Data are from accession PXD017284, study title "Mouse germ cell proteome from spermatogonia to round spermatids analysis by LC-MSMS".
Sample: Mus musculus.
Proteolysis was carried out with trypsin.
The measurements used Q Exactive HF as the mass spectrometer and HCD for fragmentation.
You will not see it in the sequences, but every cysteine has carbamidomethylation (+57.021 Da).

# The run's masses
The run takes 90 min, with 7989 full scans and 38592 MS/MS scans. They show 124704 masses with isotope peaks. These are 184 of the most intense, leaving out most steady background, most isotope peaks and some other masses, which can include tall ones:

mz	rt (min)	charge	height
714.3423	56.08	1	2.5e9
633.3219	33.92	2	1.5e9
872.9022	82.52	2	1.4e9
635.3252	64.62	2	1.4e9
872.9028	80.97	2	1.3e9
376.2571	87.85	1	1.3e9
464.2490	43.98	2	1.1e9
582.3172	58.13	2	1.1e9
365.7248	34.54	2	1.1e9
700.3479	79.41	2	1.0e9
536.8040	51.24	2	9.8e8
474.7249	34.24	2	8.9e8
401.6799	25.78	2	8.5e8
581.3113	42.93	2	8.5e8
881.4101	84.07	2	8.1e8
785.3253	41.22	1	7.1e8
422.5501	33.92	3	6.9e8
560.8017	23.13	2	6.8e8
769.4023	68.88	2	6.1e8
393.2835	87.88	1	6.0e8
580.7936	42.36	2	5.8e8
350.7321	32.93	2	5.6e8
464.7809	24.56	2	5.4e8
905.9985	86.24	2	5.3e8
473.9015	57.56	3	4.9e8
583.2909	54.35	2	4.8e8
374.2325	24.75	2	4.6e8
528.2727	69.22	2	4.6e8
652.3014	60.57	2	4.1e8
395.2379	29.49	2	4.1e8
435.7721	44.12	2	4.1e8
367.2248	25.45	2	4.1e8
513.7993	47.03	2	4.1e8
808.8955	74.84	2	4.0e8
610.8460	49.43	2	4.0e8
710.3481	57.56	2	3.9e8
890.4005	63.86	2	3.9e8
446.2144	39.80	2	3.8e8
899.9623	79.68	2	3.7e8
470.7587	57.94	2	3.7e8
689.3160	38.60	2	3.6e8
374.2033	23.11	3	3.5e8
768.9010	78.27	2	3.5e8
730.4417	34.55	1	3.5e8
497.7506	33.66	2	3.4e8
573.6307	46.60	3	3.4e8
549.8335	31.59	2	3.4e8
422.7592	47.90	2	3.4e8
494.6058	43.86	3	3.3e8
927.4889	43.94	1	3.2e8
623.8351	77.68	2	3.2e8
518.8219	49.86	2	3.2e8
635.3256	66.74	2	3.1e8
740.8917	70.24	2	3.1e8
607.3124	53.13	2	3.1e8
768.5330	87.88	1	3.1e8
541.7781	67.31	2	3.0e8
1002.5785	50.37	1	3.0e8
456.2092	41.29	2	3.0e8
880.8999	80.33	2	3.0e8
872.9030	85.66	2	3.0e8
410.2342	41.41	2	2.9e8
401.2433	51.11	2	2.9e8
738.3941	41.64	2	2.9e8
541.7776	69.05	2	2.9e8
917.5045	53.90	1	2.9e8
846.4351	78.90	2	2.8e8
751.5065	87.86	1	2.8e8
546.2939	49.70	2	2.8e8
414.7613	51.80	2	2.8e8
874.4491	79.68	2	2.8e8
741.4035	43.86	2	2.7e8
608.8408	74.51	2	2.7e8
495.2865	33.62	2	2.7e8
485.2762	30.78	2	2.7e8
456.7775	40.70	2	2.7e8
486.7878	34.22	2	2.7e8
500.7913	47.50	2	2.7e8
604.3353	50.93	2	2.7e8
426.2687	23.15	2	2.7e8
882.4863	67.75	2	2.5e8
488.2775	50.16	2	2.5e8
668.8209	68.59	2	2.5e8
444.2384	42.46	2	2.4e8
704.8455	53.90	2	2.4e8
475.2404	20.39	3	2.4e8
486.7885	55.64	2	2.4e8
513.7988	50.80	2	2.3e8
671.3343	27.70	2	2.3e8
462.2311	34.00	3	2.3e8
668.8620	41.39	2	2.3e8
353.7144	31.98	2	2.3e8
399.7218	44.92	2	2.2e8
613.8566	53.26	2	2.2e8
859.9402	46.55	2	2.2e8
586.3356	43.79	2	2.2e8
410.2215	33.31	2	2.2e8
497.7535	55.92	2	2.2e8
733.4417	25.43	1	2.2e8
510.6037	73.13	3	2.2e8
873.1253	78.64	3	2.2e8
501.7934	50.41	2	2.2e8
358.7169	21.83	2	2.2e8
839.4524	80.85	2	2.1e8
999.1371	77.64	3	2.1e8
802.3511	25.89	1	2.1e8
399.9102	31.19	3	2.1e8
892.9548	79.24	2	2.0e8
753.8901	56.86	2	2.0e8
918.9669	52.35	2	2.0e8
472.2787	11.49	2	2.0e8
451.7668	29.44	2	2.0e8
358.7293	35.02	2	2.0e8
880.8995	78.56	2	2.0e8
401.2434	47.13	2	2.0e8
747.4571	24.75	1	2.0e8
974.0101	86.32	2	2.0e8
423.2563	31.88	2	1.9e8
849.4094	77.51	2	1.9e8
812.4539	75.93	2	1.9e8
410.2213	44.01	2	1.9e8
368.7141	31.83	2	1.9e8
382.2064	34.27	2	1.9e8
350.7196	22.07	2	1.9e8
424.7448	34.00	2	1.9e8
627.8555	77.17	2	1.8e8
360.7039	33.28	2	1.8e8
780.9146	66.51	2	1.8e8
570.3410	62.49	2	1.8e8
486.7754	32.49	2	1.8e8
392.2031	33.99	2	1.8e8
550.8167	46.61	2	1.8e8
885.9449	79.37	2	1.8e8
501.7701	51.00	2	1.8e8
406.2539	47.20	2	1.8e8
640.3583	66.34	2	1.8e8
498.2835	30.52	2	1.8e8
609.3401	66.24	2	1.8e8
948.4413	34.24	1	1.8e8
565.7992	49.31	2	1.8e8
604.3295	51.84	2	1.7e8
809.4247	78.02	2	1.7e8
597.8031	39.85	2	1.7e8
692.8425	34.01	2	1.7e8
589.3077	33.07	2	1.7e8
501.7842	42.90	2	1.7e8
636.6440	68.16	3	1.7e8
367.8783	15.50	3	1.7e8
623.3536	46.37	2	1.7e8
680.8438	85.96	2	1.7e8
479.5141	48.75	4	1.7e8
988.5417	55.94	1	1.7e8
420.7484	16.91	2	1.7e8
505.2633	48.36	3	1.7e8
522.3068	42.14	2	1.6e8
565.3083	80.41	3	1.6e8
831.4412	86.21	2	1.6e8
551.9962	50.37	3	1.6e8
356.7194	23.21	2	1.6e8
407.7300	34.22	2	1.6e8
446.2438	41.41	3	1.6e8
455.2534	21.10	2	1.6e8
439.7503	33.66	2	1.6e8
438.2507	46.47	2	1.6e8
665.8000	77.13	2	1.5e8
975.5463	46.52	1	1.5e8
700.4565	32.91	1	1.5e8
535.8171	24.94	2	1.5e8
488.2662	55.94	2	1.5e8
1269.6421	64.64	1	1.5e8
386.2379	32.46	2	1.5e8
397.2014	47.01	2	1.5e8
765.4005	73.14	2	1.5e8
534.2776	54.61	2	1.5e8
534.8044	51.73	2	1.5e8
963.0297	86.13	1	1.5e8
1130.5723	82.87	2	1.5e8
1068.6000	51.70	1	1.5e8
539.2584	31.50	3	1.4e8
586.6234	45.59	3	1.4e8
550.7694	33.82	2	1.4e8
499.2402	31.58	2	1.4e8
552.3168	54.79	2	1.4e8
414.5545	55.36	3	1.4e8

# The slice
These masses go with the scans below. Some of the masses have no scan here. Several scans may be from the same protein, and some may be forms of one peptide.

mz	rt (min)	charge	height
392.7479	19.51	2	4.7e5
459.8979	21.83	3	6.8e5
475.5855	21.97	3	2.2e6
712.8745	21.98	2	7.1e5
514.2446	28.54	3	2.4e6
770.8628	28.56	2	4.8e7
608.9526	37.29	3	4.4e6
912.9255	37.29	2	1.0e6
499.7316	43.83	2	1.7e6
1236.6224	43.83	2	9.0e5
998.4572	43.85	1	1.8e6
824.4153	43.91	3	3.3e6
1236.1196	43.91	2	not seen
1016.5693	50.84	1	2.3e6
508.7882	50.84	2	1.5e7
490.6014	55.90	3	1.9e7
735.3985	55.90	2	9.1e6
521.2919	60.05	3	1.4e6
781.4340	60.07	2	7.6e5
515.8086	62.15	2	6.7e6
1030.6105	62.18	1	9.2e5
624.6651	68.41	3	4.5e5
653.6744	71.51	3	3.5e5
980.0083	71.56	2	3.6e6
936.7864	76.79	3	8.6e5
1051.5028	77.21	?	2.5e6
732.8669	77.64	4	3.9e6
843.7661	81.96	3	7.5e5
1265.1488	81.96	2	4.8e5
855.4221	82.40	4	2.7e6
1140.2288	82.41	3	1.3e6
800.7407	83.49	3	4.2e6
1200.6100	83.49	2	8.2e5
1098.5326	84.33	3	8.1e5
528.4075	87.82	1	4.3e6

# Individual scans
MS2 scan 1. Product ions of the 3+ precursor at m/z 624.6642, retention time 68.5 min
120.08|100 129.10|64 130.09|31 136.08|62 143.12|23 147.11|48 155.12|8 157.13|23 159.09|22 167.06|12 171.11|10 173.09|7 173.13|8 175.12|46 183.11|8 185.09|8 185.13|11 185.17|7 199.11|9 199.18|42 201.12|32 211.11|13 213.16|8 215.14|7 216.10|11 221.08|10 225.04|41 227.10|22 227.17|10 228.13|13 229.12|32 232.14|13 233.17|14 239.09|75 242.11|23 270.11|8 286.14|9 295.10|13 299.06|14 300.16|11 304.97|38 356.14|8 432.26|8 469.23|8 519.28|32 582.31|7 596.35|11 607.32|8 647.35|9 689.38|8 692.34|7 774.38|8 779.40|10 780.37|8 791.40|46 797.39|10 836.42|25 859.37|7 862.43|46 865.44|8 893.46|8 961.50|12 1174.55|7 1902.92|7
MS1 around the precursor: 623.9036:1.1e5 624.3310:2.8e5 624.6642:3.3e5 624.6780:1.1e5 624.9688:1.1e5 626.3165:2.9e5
Peak identities: [(175.12, "y1"), (432.26, "y4"), (519.28, "y5"), (791.40, "y8"), (862.43, "y9"), (961.50, "y10"), (228.13, "b2"), (774.38, "y8-17"), (211.11, "b2-17"), (779.40, "b7-18"), (780.37, "b7-17"), (893.46, "b8-17"), (216.10, "internal-AGS"), (356.14, "internal-PEE"), (469.23, "internal-PEEL"), (582.31, "internal-PEELI")]
First choice: LNTPEELIVAGSQSGSIR with an M+1 precursor
Assignment confidence: high, 90%

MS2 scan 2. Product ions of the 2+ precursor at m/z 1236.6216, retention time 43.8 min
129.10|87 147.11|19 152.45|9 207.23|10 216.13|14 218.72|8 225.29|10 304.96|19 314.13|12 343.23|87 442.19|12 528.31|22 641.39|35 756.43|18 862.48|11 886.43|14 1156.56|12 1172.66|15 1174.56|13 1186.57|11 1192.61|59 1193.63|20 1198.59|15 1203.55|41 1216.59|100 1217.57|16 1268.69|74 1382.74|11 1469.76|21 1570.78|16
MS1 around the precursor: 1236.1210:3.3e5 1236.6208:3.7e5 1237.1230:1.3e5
Peak identities: [(147.11, "y1"), (343.23, "y3"), (528.31, "y5"), (641.39, "y6"), (756.43, "y7"), (1268.69, "y12"), (1382.74, "y13"), (1469.76, "y14"), (1570.78, "y15"), (1203.55, "b11"), (129.10, "y1-18"), (216.13, "internal-SK"), (314.13, "internal-PSE"), (442.19, "internal-PSEQ")]
First choice: LSKPSEQMTSNPQSTVDLGQPVK with an M+1 precursor
Assignment confidence: high, 90%

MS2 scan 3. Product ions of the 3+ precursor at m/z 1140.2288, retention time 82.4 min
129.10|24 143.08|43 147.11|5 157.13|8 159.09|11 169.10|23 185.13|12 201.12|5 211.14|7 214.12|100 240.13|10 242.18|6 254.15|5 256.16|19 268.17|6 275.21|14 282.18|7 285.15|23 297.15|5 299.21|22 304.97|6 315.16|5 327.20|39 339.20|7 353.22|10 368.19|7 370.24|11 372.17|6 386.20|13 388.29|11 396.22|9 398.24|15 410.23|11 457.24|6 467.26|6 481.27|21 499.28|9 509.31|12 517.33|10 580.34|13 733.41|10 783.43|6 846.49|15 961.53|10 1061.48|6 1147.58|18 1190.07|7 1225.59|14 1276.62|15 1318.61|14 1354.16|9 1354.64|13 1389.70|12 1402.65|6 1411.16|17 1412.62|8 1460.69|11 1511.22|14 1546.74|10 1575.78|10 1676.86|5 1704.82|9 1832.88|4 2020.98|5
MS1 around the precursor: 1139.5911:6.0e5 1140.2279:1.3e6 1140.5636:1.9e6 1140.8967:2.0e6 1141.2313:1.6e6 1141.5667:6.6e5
Peak identities: [(147.11, "y1"), (275.21, "y2"), (388.29, "y3"), (517.33, "y4"), (733.41, "y6"), (846.49, "y7"), (961.53, "y8"), (1147.58, "y10"), (1276.62, "y11"), (1389.70, "y12"), (1575.78, "y13"), (1704.82, "y14"), (2020.98, "y17"), (1190.07, "y20^2+"), (1225.59, "y21^2+"), (1318.61, "y22^2+"), (1354.16, "y23^2+"), (1411.16, "y24^2+"), (1460.69, "y25^2+"), (1511.22, "y26^2+"), (1546.74, "y27^2+"), (143.08, "b2"), (214.12, "b3"), (327.20, "b4"), (398.24, "b5"), (499.28, "b6"), (783.43, "b9"), (129.10, "y1-18"), (1402.65, "y24-17^2+"), (481.27, "b6-18"), (580.34, "b7-18"), (299.21, "a4"), (370.24, "a5"), (157.13, "internal-AL-28"), (185.13, "internal-AL"), (201.12, "internal-TV"), (242.18, "internal-LK"), (256.16, "internal-AAL"), (285.15, "internal-VNA"), (297.15, "internal-TVN-18"), (315.16, "internal-TVN"), (372.17, "internal-NAW"), (386.20, "internal-ATVN"), (159.09, "imm W")]
First choice: AAALATVNAWAEQTGMKEWLEGEDLSEELKK
Assignment confidence: very high, 99%

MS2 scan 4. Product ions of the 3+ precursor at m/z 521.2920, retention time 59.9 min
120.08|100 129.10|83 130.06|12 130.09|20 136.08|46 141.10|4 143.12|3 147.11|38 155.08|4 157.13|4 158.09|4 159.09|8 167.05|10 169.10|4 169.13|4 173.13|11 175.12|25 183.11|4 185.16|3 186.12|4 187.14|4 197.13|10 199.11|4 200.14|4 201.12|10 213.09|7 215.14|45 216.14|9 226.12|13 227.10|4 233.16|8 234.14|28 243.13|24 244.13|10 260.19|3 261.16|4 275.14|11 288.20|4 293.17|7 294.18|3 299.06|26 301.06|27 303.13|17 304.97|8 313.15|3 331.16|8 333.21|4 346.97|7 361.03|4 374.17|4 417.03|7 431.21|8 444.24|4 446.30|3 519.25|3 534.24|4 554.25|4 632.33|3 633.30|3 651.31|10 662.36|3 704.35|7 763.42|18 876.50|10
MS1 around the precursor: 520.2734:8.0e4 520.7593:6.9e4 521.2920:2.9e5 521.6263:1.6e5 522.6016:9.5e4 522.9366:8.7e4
Peak identities: [(147.11, "y1"), (234.14, "y2"), (333.21, "y3"), (446.30, "y4"), (763.42, "y7"), (876.50, "y8"), (243.13, "b2"), (129.10, "y1-18"), (130.09, "y1-17"), (215.14, "a2"), (313.15, "internal-SDK-18"), (331.16, "internal-SDK"), (431.21, "internal-ITSE")]
First choice: IEISDKITSELVSK
Assignment confidence: very high, 99%

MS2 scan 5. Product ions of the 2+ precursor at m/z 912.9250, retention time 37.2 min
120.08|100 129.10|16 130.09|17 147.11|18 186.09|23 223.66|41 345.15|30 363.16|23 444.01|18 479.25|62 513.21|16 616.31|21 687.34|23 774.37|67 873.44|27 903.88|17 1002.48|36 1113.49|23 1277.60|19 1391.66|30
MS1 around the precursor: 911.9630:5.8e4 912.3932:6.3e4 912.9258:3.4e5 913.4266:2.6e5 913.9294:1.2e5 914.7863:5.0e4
Peak identities: [(147.11, "y1"), (479.25, "y5"), (616.31, "y6"), (687.34, "y7"), (774.37, "y8"), (873.44, "y9"), (1002.48, "y10"), (1277.60, "y12"), (1391.66, "y13"), (363.16, "b3"), (129.10, "y1-18"), (130.09, "y1-17"), (1113.49, "y11-17"), (345.15, "b3-18"), (186.09, "internal-NA"), (120.08, "imm F")]
First choice: FTNANFQEVSAHTSSGK
Assignment confidence: very high, 99%

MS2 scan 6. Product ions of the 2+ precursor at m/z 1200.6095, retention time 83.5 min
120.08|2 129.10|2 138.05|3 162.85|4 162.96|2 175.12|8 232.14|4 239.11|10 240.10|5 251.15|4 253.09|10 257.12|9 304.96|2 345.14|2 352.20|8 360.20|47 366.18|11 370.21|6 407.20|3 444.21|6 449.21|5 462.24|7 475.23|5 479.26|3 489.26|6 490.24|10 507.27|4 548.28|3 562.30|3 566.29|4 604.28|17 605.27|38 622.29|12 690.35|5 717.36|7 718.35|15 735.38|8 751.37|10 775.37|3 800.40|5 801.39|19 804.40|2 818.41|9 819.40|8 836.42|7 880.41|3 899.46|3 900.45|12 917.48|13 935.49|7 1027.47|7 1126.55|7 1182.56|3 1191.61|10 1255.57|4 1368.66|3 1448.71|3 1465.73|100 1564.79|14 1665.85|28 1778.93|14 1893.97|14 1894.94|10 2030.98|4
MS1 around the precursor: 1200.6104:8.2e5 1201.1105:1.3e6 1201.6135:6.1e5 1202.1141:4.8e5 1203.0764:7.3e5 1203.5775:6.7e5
Peak identities: [(175.12, "y1"), (232.14, "y2"), (360.20, "y3"), (475.23, "y4"), (751.37, "y6"), (880.41, "y7"), (1027.47, "y8"), (1126.55, "y9"), (1255.57, "y10"), (1368.66, "y11"), (1465.73, "y12"), (1564.79, "y13"), (1665.85, "y14"), (1778.93, "y15"), (1893.97, "y16"), (2030.98, "y17"), (257.12, "b2"), (370.21, "b3"), (507.27, "b4"), (622.29, "b5"), (735.38, "b6"), (836.42, "b7"), (935.49, "b8"), (1448.71, "y12-17"), (239.11, "b2-18"), (240.10, "b2-17"), (352.20, "b3-18"), (489.26, "b4-18"), (490.24, "b4-17"), (604.28, "b5-18"), (605.27, "b5-17"), (717.36, "b6-18"), (718.35, "b6-17"), (818.41, "b7-18"), (819.40, "b7-17"), (917.48, "b8-18"), (1191.61, "p-18^2+"), (251.15, "internal-LH"), (253.09, "internal-HD"), (366.18, "internal-LHD"), (479.26, "internal-LHDI"), (120.08, "imm F")]
First choice: QQLHDITVPLEVFEYIDQGR
Assignment confidence: very high, 99%

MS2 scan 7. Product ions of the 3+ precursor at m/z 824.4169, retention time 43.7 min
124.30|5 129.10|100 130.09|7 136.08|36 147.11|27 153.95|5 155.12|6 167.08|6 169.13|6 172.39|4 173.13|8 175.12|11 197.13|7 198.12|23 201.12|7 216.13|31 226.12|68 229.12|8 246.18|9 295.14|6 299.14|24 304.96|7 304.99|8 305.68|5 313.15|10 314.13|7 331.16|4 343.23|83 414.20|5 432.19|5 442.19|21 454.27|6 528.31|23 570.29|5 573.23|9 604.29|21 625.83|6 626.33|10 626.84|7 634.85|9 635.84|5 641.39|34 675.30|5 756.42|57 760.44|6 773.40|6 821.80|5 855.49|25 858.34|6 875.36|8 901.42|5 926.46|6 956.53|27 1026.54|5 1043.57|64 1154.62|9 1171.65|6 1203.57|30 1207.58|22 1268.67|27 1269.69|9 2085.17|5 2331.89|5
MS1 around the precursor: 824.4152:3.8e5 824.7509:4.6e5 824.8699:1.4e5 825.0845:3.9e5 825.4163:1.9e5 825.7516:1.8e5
Peak identities: [(147.11, "y1"), (246.18, "y2"), (343.23, "y3"), (528.31, "y5"), (641.39, "y6"), (756.42, "y7"), (855.49, "y8"), (956.53, "y9"), (1043.57, "y10"), (1268.67, "y12"), (634.85, "y12^2+"), (201.12, "b2"), (1203.57, "b11"), (129.10, "y1-18"), (130.09, "y1-17"), (454.27, "y4-17"), (1026.54, "y10-17"), (1154.62, "y11-17"), (625.83, "y12-18^2+"), (626.33, "y12-17^2+"), (173.13, "a2"), (169.13, "internal-PV-28"), (197.13, "internal-PV"), (198.12, "internal-PQ-28"), (216.13, "internal-SK"), (226.12, "internal-PQ"), (229.12, "internal-DL"), (295.14, "internal-PQS-18"), (313.15, "internal-PQS"), (314.13, "internal-PSE"), (442.19, "internal-PSEQ"), (573.23, "internal-PSEQM")]
First choice: LSKPSEQMTSNPQSTVDLGQPVK
Assignment confidence: very high, 99%

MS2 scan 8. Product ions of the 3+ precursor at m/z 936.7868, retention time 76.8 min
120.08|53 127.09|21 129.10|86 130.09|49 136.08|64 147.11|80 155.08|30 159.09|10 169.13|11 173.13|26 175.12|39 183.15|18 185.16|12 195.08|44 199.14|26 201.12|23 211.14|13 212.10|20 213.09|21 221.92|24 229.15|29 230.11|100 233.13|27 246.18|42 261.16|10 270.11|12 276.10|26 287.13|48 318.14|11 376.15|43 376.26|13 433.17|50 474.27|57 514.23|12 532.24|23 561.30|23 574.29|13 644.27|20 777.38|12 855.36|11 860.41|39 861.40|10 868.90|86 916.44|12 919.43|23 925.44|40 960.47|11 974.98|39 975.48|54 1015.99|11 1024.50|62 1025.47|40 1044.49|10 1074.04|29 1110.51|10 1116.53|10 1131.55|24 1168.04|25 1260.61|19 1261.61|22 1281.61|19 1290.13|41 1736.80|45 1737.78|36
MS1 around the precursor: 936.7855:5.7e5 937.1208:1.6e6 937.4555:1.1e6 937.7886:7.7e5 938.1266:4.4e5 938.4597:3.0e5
Peak identities: -
First choice: no confident match

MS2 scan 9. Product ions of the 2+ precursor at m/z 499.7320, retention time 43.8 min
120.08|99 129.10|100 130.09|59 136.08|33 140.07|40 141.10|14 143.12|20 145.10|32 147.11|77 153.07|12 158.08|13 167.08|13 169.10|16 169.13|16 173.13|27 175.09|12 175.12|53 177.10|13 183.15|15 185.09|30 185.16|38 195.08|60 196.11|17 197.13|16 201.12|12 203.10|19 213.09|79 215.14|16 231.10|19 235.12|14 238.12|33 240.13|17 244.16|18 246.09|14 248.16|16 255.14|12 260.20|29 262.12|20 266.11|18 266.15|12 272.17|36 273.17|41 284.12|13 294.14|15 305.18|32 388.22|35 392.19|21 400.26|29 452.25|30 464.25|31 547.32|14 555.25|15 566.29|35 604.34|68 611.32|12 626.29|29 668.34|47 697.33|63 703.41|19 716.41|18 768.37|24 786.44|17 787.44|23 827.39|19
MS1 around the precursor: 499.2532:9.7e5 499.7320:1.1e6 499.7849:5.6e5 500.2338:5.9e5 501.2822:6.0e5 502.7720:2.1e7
Peak identities: [(147.11, "y1"), (248.16, "y2"), (305.18, "y3"), (452.25, "y4"), (566.29, "y5"), (697.33, "y6"), (768.37, "y7"), (231.10, "b2"), (129.10, "y1-18"), (130.09, "y1-17"), (213.09, "b2-18"), (284.12, "b3-18"), (203.10, "a2"), (120.08, "imm F")]
First choice: [+42.0106]-STAMNFGTK
Assignment confidence: very high, 99%

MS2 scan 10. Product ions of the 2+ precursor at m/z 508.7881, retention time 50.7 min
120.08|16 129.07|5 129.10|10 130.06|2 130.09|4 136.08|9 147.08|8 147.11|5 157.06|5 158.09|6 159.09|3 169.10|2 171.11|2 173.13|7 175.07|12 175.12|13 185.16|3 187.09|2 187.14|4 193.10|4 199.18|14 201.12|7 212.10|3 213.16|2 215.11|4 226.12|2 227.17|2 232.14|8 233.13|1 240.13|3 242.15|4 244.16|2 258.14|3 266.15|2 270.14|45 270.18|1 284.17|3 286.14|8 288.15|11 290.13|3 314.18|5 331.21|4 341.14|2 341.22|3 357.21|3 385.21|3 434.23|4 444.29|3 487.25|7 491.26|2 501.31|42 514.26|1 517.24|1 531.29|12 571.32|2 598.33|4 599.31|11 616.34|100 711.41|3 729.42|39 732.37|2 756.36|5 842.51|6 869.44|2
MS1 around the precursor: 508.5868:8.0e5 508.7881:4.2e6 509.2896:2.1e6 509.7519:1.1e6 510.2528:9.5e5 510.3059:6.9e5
Peak identities: [(175.12, "y1"), (232.14, "y2"), (331.21, "y3"), (444.29, "y4"), (501.31, "y5"), (616.34, "y6"), (729.42, "y7"), (842.51, "y8"), (175.07, "b2"), (288.15, "b3"), (158.09, "y1-17"), (215.11, "y2-17"), (314.18, "y3-17"), (599.31, "y6-17"), (157.06, "b2-18"), (270.14, "b3-18"), (147.08, "a2"), (171.11, "internal-GL"), (173.13, "internal-SL-28"), (185.16, "internal-LV-28"), (199.18, "internal-LI-28"), (201.12, "internal-SL"), (213.16, "internal-LV"), (227.17, "internal-LI"), (286.14, "internal-IN[+0.9840]G"), (385.21, "internal-N[+0.9840]GLV")]
First choice: SSLIN[+0.9840]GLVGR
Assignment confidence: very high, 99%

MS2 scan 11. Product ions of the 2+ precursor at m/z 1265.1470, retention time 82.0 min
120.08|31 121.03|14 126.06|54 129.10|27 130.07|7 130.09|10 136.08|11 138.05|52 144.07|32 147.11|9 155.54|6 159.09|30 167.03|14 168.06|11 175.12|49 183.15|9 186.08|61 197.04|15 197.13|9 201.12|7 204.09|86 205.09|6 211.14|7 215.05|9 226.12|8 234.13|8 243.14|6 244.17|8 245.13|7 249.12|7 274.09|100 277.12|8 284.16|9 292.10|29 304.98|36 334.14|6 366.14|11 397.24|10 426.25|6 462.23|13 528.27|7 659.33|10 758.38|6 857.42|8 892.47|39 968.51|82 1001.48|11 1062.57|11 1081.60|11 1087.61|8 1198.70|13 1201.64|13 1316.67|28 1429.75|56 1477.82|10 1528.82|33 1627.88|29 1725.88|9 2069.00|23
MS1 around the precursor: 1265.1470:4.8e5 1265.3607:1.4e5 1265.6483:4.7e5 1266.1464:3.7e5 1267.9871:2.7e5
Peak identities: [(175.12, "y1"), (462.23, "y4"), (1087.61, "y10"), (1201.64, "y11"), (1316.67, "y12"), (1429.75, "y13"), (1528.82, "y14"), (1627.88, "y15"), (528.27, "b5"), (1001.48, "b9"), (197.13, "b2-18")]
First choice: LTQNADCVVVLDNTALNLIATDR
Assignment confidence: high, 90%

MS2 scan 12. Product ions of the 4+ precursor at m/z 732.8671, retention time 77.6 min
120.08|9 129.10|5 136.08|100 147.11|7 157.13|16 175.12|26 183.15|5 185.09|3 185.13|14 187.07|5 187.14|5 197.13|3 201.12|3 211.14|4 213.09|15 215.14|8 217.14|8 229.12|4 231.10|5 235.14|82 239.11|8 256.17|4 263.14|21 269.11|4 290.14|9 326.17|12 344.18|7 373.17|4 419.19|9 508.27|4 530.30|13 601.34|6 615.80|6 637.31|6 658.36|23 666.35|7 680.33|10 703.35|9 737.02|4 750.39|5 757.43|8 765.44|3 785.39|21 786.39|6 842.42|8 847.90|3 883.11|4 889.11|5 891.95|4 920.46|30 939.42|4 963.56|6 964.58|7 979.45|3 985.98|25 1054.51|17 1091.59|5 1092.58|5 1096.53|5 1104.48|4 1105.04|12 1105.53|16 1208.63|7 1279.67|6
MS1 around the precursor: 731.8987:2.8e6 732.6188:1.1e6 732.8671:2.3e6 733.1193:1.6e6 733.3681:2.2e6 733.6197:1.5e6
Peak identities: [(175.12, "y1"), (290.14, "y2"), (419.19, "y3"), (615.80, "y10^2+"), (680.33, "y11^2+"), (785.39, "y13^2+"), (842.42, "y14^2+"), (891.95, "y15^2+"), (920.46, "y16^2+"), (985.98, "y17^2+"), (1054.51, "y18^2+"), (703.35, "y18^3+"), (1105.04, "y19^2+"), (737.02, "y19^3+"), (889.11, "y23^3+"), (263.14, "b2"), (235.14, "a2"), (183.15, "internal-PL-28"), (187.14, "internal-TL-28"), (197.13, "internal-TL-18"), (201.12, "internal-VE-28"), (211.14, "internal-PL"), (213.09, "internal-ET-18"), (215.14, "internal-TL"), (229.12, "internal-VE"), (231.10, "internal-ET"), (239.11, "internal-TH"), (269.11, "internal-HM"), (326.17, "internal-ETL-18"), (344.18, "internal-ETL"), (136.08, "imm Y")]
First choice: YVETLLTHMGVNPLEAQEVIRDEDR with an M+1 precursor
Assignment confidence: very high, 99%

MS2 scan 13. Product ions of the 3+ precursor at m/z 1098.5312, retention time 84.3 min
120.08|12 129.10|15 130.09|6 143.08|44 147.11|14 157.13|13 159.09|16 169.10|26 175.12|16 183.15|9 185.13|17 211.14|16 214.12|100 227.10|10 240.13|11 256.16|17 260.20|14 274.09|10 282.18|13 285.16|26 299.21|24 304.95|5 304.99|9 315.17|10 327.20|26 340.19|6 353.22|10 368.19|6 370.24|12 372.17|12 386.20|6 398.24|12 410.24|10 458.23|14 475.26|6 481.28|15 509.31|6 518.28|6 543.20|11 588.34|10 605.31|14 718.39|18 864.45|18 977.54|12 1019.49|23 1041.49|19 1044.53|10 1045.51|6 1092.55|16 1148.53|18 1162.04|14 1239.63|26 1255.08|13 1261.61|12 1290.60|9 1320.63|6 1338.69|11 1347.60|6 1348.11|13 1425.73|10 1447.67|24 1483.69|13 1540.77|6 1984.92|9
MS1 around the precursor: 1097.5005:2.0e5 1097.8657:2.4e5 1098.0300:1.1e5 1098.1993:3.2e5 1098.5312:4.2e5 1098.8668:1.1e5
Peak identities: [(147.11, "y1"), (260.20, "y2"), (518.28, "y4"), (605.31, "y5"), (718.39, "y6"), (1019.49, "y9"), (1148.53, "y10"), (1261.61, "y11"), (1447.67, "y12"), (1162.04, "y20^2+"), (1255.08, "y21^2+"), (1290.60, "y22^2+"), (1347.60, "y23^2+"), (143.08, "b2"), (214.12, "b3"), (327.20, "b4"), (398.24, "b5"), (129.10, "y1-18"), (130.09, "y1-17"), (481.28, "b6-18"), (299.21, "a4"), (370.24, "a5"), (157.13, "internal-AL-28"), (185.13, "internal-AL"), (256.16, "internal-AAL"), (285.16, "internal-VNA"), (315.17, "internal-TVN"), (372.17, "internal-NAW"), (386.20, "internal-ATVN"), (159.09, "imm W"), (1348.11, "y23^2+ iso1")]
First choice: AAALATVNAWAEQ[+0.9840]TGMKEWLEGEDLSEELK with an M+2 precursor
Assignment confidence: low, 60%
Could also be: AAALATVNAWAEQTGMKEWLEGEDLSEELK with an M+3 precursor (very low, 25%); AAALATVN[+0.9840]AWAEQTGMKEWLEGEDLSEELK with an M+2 precursor (very low, 5%)
Either deamidation, or the instrument picked a heavier isotope.

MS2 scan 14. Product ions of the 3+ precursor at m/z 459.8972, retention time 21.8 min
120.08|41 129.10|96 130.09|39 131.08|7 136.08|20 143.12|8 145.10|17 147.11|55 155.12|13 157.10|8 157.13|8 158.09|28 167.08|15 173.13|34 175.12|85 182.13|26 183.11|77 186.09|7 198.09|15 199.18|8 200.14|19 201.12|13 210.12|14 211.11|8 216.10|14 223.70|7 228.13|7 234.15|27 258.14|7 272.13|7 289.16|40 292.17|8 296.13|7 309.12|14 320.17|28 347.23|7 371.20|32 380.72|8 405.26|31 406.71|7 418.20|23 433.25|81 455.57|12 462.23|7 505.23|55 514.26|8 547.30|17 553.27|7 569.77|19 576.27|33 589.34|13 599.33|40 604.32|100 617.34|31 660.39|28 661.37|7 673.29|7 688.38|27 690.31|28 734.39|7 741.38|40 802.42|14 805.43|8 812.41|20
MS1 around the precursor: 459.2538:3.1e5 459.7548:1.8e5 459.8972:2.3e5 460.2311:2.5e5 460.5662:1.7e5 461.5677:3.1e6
Peak identities: [(175.12, "y1"), (289.16, "y2"), (418.20, "y3"), (505.23, "y4"), (576.27, "y5"), (690.31, "y6"), (320.17, "b2"), (433.25, "b3"), (617.34, "b5"), (688.38, "b6"), (802.42, "b7"), (158.09, "y1-17"), (272.13, "y2-17"), (673.29, "y6-17"), (599.33, "b5-18"), (292.17, "a2"), (405.26, "a3"), (589.34, "a5"), (136.08, "imm Y")]
First choice: RYLPSANASENR
Assignment confidence: very high, 99%

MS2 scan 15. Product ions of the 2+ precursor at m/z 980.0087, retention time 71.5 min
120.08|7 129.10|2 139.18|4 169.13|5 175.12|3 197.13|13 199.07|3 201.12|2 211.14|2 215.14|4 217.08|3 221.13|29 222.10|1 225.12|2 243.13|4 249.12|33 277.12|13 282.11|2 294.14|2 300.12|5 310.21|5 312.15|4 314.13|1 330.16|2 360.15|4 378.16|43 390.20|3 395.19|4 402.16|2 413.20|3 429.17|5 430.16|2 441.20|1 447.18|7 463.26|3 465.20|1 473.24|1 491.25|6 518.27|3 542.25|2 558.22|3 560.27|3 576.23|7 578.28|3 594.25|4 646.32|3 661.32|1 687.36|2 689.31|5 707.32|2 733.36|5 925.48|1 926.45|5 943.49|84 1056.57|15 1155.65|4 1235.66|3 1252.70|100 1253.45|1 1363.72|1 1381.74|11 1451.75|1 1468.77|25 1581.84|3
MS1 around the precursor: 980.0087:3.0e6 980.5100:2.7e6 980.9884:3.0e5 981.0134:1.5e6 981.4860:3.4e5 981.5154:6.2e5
Peak identities: [(175.12, "y1"), (518.27, "y4"), (646.32, "y5"), (733.36, "y6"), (943.49, "y8"), (1056.57, "y9"), (1155.65, "y10"), (1252.70, "y11"), (1381.74, "y12"), (1468.77, "y13"), (1581.84, "y14"), (249.12, "b2"), (378.16, "b3"), (491.25, "b4"), (578.28, "b5"), (707.32, "b6"), (925.48, "y8-18"), (1235.66, "y11-17"), (1363.72, "y12-18"), (1451.75, "y13-17"), (360.15, "b3-18"), (473.24, "b4-18"), (560.27, "b5-18"), (689.31, "b6-18"), (221.13, "a2"), (463.26, "a4"), (169.13, "internal-PV-28"), (197.13, "internal-PV"), (199.07, "internal-SE-18"), (201.12, "internal-IS"), (211.14, "internal-IP"), (215.14, "internal-EI-28"), (217.08, "internal-SE"), (225.12, "internal-EI-18"), (243.13, "internal-EI"), (277.12, "internal-FE"), (310.21, "internal-PVI"), (312.15, "internal-EIS-18"), (314.13, "internal-SEP"), (330.16, "internal-EIS"), (390.20, "internal-FEI"), (413.20, "internal-SEPV"), (120.08, "imm F")]
First choice: TFEISEPVIPLSQSQQR
Assignment confidence: very high, 99%

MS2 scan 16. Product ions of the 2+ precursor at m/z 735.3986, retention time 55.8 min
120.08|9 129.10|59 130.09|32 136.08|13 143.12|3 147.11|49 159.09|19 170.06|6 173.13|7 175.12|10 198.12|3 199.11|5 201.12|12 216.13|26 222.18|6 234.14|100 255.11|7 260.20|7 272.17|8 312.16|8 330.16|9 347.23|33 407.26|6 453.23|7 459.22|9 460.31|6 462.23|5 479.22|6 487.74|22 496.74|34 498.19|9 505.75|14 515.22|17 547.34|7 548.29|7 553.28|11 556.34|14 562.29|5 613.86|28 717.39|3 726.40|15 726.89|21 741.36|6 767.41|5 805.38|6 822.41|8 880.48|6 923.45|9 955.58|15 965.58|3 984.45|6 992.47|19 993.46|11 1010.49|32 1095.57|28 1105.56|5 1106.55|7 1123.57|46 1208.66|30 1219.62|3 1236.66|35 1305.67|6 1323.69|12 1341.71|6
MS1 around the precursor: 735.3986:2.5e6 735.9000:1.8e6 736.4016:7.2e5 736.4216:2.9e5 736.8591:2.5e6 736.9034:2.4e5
Peak identities: [(147.11, "y1"), (234.14, "y2"), (347.23, "y3"), (460.31, "y4"), (547.34, "y5"), (955.58, "y9"), (556.34, "y10^2+"), (613.86, "y11^2+"), (515.22, "b4"), (822.41, "b7"), (923.45, "b8"), (462.23, "b8^2+"), (1010.49, "b9"), (505.75, "b9^2+"), (1123.57, "b10"), (562.29, "b10^2+"), (1236.66, "b11"), (1323.69, "b12"), (129.10, "y1-18"), (130.09, "y1-17"), (216.13, "y2-18"), (498.19, "b4-17"), (805.38, "b7-17"), (453.23, "b8-18^2+"), (992.47, "b9-18"), (993.46, "b9-17"), (496.74, "b9-18^2+"), (1105.56, "b10-18"), (1106.55, "b10-17"), (553.28, "b10-18^2+"), (1219.62, "b11-17"), (1305.67, "b12-18"), (1095.57, "a10"), (1208.66, "a11"), (726.40, "p-18^2+"), (726.89, "p-17^2+"), (173.13, "internal-SL-28"), (201.12, "internal-SL")]
First choice: QDDRPPLTSLLSK
Assignment confidence: very high, 99%

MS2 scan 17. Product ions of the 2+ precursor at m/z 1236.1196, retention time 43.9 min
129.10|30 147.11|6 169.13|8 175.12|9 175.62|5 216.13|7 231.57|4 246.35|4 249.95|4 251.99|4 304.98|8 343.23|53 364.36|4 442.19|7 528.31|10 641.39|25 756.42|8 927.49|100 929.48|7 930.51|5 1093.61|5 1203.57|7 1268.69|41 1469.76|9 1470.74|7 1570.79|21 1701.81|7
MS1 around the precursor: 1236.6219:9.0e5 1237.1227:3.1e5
The same neutral mass as scan 7, in a different charge state and at about the same time. Recurring here: that scan's b11, y1, y3, y5, y6, y7 and y12.
Peak identities: [(147.11, "y1"), (343.23, "y3"), (528.31, "y5"), (641.39, "y6"), (756.42, "y7"), (1268.69, "y12"), (1469.76, "y14"), (1570.79, "y15"), (1203.57, "b11"), (129.10, "y1-18"), (216.13, "internal-SK"), (442.19, "internal-PSEQ")]
First choice: LSKPSEQMTSNPQSTVDLGQPVK
Assignment confidence: high, 90%

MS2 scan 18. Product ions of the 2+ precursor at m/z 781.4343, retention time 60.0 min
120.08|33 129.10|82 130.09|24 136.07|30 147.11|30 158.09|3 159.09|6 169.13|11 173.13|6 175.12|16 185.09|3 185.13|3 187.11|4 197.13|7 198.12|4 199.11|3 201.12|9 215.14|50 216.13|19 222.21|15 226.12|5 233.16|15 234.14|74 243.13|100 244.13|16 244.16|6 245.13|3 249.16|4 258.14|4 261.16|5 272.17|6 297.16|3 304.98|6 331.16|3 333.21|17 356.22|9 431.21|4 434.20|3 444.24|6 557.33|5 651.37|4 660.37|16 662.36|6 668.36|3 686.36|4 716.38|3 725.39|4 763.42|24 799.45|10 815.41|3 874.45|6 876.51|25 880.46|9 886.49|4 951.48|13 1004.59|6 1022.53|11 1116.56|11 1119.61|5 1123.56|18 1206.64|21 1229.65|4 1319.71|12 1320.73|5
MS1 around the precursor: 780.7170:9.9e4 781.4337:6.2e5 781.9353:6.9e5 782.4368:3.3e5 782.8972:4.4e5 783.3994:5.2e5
The same neutral mass as scan 4, in a different charge state and at about the same time. Recurring here: scan 4's b2, y1, y2, y3, y7 and y8.
Peak identities: [(147.11, "y1"), (234.14, "y2"), (333.21, "y3"), (662.36, "y6"), (763.42, "y7"), (876.51, "y8"), (1004.59, "y9"), (1119.61, "y10"), (1206.64, "y11"), (1319.71, "y12"), (660.37, "y12^2+"), (243.13, "b2"), (356.22, "b3"), (686.36, "b6"), (799.45, "b7"), (1116.56, "b10"), (1229.65, "b11"), (129.10, "y1-18"), (130.09, "y1-17"), (216.13, "y2-18"), (557.33, "y5-18"), (651.37, "y12-18^2+"), (716.38, "y13-17^2+"), (668.36, "b6-18"), (215.14, "a2"), (173.13, "internal-IS-28"), (187.11, "internal-VS"), (201.12, "internal-IS"), (331.16, "internal-SDK"), (431.21, "internal-ITSE"), (444.24, "internal-ISDK")]
First choice: IEISDKITSELVSK
Assignment confidence: very high, 99%

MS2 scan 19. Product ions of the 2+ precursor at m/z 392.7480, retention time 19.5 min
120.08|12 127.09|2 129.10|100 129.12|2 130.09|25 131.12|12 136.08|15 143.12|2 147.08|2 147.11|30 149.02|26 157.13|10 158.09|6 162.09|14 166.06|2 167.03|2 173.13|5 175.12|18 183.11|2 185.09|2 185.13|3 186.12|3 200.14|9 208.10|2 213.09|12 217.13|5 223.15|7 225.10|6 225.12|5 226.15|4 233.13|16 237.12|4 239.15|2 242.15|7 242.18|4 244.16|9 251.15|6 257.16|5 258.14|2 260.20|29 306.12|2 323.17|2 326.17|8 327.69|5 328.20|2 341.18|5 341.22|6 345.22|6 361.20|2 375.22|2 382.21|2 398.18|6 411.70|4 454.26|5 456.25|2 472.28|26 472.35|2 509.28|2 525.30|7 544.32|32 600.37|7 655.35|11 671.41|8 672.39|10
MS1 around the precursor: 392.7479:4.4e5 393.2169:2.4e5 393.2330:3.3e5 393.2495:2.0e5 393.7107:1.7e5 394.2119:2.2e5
Peak identities: [(147.11, "y1"), (260.20, "y2"), (375.22, "y3"), (472.28, "y4"), (600.37, "y5"), (671.41, "y6"), (185.13, "b2"), (525.30, "b5"), (129.10, "y1-18"), (130.09, "y1-17"), (242.18, "y2-18"), (454.26, "y4-18"), (157.13, "a2"), (326.17, "internal-PDL"), (341.18, "internal-KPD")]
First choice: LAKPDLK
Assignment confidence: very high, 99%

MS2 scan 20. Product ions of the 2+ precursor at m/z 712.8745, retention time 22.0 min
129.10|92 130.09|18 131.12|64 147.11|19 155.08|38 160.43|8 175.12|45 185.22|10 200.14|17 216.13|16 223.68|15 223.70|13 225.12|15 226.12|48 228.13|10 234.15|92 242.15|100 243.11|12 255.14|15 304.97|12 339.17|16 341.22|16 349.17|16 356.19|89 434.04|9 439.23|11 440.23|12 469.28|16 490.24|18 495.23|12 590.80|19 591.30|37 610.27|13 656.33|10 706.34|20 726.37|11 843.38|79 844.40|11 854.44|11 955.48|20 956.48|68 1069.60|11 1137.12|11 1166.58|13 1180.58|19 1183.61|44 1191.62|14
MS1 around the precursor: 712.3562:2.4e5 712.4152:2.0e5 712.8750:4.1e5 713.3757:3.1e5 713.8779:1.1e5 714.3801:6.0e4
Peak identities: [(147.11, "y1"), (234.15, "y2"), (349.17, "y3"), (591.30, "y5"), (706.34, "y6"), (843.38, "y7"), (956.48, "y8"), (1183.61, "y10"), (656.33, "y11^2+"), (242.15, "b2"), (356.19, "b3"), (469.28, "b4"), (1191.62, "b10"), (129.10, "y1-18"), (130.09, "y1-17"), (216.13, "y2-18"), (1166.58, "y10-17"), (225.12, "b2-17"), (339.17, "b3-17"), (200.14, "internal-NL-28"), (228.13, "internal-NL"), (243.11, "internal-QN"), (341.22, "internal-NLL"), (495.23, "internal-HDNK")]
First choice: LQNLLHDNKDSK
Assignment confidence: very high, 99%

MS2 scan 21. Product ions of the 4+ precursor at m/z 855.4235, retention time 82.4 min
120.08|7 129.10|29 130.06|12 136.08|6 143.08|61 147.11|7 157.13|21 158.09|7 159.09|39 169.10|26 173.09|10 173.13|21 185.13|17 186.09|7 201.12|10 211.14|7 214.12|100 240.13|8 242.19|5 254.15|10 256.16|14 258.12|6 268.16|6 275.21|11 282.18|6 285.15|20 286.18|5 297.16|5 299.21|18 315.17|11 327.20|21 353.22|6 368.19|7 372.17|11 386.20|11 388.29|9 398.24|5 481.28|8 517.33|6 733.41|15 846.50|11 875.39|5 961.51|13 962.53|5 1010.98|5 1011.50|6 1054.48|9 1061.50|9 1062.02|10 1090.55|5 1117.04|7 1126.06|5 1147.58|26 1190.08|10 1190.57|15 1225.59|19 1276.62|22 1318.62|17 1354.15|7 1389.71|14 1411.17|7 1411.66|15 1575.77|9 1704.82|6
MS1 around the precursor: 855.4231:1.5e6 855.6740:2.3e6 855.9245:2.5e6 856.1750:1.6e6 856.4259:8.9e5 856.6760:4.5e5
Same neutral mass as scan 3, at another charge and at about the same time. Recurring here: that scan's y12, y13, y14, y20^2+, y21^2+, y22^2+, y23^2+ and y24^2+.
Peak identities: [(147.11, "y1"), (275.21, "y2"), (388.29, "y3"), (517.33, "y4"), (733.41, "y6"), (961.51, "y8"), (1090.55, "y9"), (1147.58, "y10"), (1276.62, "y11"), (1389.71, "y12"), (1575.77, "y13"), (1704.82, "y14"), (1010.98, "y17^2+"), (1190.08, "y20^2+"), (1225.59, "y21^2+"), (1318.62, "y22^2+"), (1354.15, "y23^2+"), (1411.17, "y24^2+"), (143.08, "b2"), (214.12, "b3"), (327.20, "b4"), (398.24, "b5"), (129.10, "y1-18"), (1117.04, "y19-17^2+"), (481.28, "b6-18"), (299.21, "a4"), (157.13, "internal-AL-28"), (158.09, "internal-NA-28"), (173.09, "internal-AT"), (173.13, "internal-TV-28"), (185.13, "internal-AL"), (186.09, "internal-NA"), (201.12, "internal-TV"), (242.19, "internal-LK"), (256.16, "internal-AAL"), (258.12, "internal-AW"), (285.15, "internal-VNA"), (297.16, "internal-TVN-18"), (315.17, "internal-TVN"), (372.17, "internal-NAW"), (386.20, "internal-ATVN"), (159.09, "imm W"), (1190.57, "y20^2+ iso1"), (1411.66, "y24^2+ iso1")]
First choice: AAALATVNAWAEQTGMKEWLEGEDLSEELKK
Assignment confidence: very high, 99%

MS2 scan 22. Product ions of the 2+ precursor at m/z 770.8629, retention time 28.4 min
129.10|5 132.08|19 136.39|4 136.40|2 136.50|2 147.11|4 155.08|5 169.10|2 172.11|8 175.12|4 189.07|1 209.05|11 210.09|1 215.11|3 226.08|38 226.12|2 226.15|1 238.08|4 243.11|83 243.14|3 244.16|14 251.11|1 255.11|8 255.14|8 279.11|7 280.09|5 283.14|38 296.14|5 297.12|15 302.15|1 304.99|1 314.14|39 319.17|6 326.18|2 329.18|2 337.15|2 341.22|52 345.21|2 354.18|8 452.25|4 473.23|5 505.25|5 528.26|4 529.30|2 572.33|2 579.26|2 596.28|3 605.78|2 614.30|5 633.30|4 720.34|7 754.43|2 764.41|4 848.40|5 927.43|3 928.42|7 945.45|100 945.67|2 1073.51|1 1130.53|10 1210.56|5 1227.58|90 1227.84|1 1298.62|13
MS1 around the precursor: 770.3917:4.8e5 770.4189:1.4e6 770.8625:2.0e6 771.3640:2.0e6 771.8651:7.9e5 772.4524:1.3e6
Peak identities: [(175.12, "y1"), (319.17, "y3"), (505.25, "y4"), (633.30, "y5"), (720.34, "y6"), (848.40, "y8"), (945.45, "y9"), (473.23, "y9^2+"), (1073.51, "y10"), (1130.53, "y11"), (1227.58, "y12"), (614.30, "y12^2+"), (1298.62, "y13"), (243.11, "b2"), (314.14, "b3"), (596.28, "b6"), (927.43, "y9-18"), (928.42, "y9-17"), (528.26, "y10-18^2+"), (1210.56, "y12-17"), (605.78, "y12-17^2+"), (226.08, "b2-17"), (296.14, "b3-18"), (297.12, "b3-17"), (215.11, "a2"), (155.08, "internal-PG"), (169.10, "internal-AP"), (226.12, "internal-QP"), (283.14, "internal-PGQ"), (354.18, "internal-QAPG")]
First choice: NQAPGQPGASQWGSR
Assignment confidence: very high, 99%

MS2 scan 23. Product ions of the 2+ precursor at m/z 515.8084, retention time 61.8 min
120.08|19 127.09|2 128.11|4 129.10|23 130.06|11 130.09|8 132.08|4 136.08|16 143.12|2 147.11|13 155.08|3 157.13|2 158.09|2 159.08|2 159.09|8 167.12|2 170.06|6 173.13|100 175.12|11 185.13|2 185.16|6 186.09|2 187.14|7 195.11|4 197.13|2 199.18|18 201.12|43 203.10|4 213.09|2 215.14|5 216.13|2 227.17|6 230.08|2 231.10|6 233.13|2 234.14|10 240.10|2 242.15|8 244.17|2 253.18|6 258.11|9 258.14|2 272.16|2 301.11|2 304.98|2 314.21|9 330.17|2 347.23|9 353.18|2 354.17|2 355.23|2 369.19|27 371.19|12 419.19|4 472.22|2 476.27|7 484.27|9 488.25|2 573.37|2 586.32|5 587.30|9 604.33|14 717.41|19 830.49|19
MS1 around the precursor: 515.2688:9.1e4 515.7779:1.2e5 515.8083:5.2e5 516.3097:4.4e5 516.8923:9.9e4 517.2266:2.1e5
Peak identities: [(147.11, "y1"), (234.14, "y2"), (347.23, "y3"), (476.27, "y4"), (604.33, "y5"), (717.41, "y6"), (830.49, "y7"), (201.12, "b2"), (314.21, "b3"), (129.10, "y1-18"), (130.09, "y1-17"), (216.13, "y2-18"), (586.32, "y5-18"), (587.30, "y5-17"), (173.13, "a2"), (199.18, "internal-LL-28"), (227.17, "internal-LL"), (240.10, "internal-QE-18"), (242.15, "internal-IQ"), (258.11, "internal-QE"), (330.17, "internal-ELS"), (353.18, "internal-IQE-18"), (355.23, "internal-LIQ"), (371.19, "internal-IQE"), (484.27, "internal-LIQE")]
First choice: SLLIQELSK
Assignment confidence: very high, 99%

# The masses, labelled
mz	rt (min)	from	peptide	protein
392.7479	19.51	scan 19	LAKPDLK	Nepro
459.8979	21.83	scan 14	RYLPSANASENR	Rock1
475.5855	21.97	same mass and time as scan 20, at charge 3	LQNLLHDNKDSK	Bard1
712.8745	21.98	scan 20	LQNLLHDNKDSK	Bard1
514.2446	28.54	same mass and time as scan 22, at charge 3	NQAPGQPGASQWGSR	Dazap1
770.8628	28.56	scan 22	NQAPGQPGASQWGSR	Dazap1
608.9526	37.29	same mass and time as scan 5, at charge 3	FTNANFQEVSAHTSSGK	Mllt10
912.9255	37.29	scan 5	FTNANFQEVSAHTSSGK	Mllt10
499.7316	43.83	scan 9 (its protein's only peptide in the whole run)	[+42.0106]-STAMNFGTK	Cox19 (rests on one peptide)
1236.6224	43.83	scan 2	LSKPSEQMTSNPQSTVDLGQPVK with an M+1 precursor	Nepro
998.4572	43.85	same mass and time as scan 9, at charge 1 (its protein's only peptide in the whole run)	[+42.0106]-STAMNFGTK	Cox19 (rests on one peptide)
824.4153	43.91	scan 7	LSKPSEQMTSNPQSTVDLGQPVK	Nepro
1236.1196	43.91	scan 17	LSKPSEQMTSNPQSTVDLGQPVK	Nepro
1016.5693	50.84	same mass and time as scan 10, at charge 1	SSLIN[+0.9840]GLVGR	Gnl1
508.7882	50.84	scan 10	SSLIN[+0.9840]GLVGR	Gnl1
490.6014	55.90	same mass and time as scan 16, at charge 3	QDDRPPLTSLLSK	Ckap5
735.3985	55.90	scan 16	QDDRPPLTSLLSK	Ckap5
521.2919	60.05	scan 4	IEISDKITSELVSK	Ckap5
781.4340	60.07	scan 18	IEISDKITSELVSK	Ckap5
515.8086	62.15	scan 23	SLLIQELSK	Med10
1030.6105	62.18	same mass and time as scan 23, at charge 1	SLLIQELSK	Med10
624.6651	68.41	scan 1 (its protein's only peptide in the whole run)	LNTPEELIVAGSQSGSIR with an M+1 precursor	Katnb1 (rests on one peptide)
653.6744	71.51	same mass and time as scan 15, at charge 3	TFEISEPVIPLSQSQQR	Nsmce4a
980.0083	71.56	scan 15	TFEISEPVIPLSQSQQR	Nsmce4a
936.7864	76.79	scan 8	unassigned	-
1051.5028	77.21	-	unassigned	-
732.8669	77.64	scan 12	YVETLLTHMGVNPLEAQEVIRDEDR with an M+1 precursor	Nsmce4a
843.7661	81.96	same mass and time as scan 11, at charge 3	LTQNADCVVVLDNTALNLIATDR	Tubg1
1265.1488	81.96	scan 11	LTQNADCVVVLDNTALNLIATDR	Tubg1
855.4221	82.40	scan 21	AAALATVNAWAEQTGMKEWLEGEDLSEELKK	Ckap5
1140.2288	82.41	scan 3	AAALATVNAWAEQTGMKEWLEGEDLSEELKK	Ckap5
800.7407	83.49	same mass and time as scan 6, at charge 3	QQLHDITVPLEVFEYIDQGR	Med10
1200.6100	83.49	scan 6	QQLHDITVPLEVFEYIDQGR	Med10
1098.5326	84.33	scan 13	AAALATVNAWAEQ[+0.9840]TGMKEWLEGEDLSEELK with an M+2 precursor (uncertain)	Ckap5
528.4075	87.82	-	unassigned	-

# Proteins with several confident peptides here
- Scans 2, 7, 17 and 19: 2 peptides of Nucleolus and neural progenitor protein (Nepro, Q8R2U2). These scans cover residues 276-298 and 509-515 of its 564 residues.
- Scans 3, 4, 13, 16, 18 and 21: 4 peptides of Cytoskeleton-associated protein 5 (Ckap5, A2AGT5). These scans cover residues 855-868, 959-989 and 1953-1965 of its 2032 residues.
- Scans 6 and 23: 2 peptides of Mediator of RNA polymerase II transcription subunit 10 (Med10, Q9CXU0). These scans cover residues 56-75 and 107-115 of its 135 residues.
- Scans 12 and 15: 2 peptides of Non-structural maintenance of chromosomes element 4 (Nsmce4a, G3XA30). These scans cover residues 160-184 and 362-378 of its 381 residues.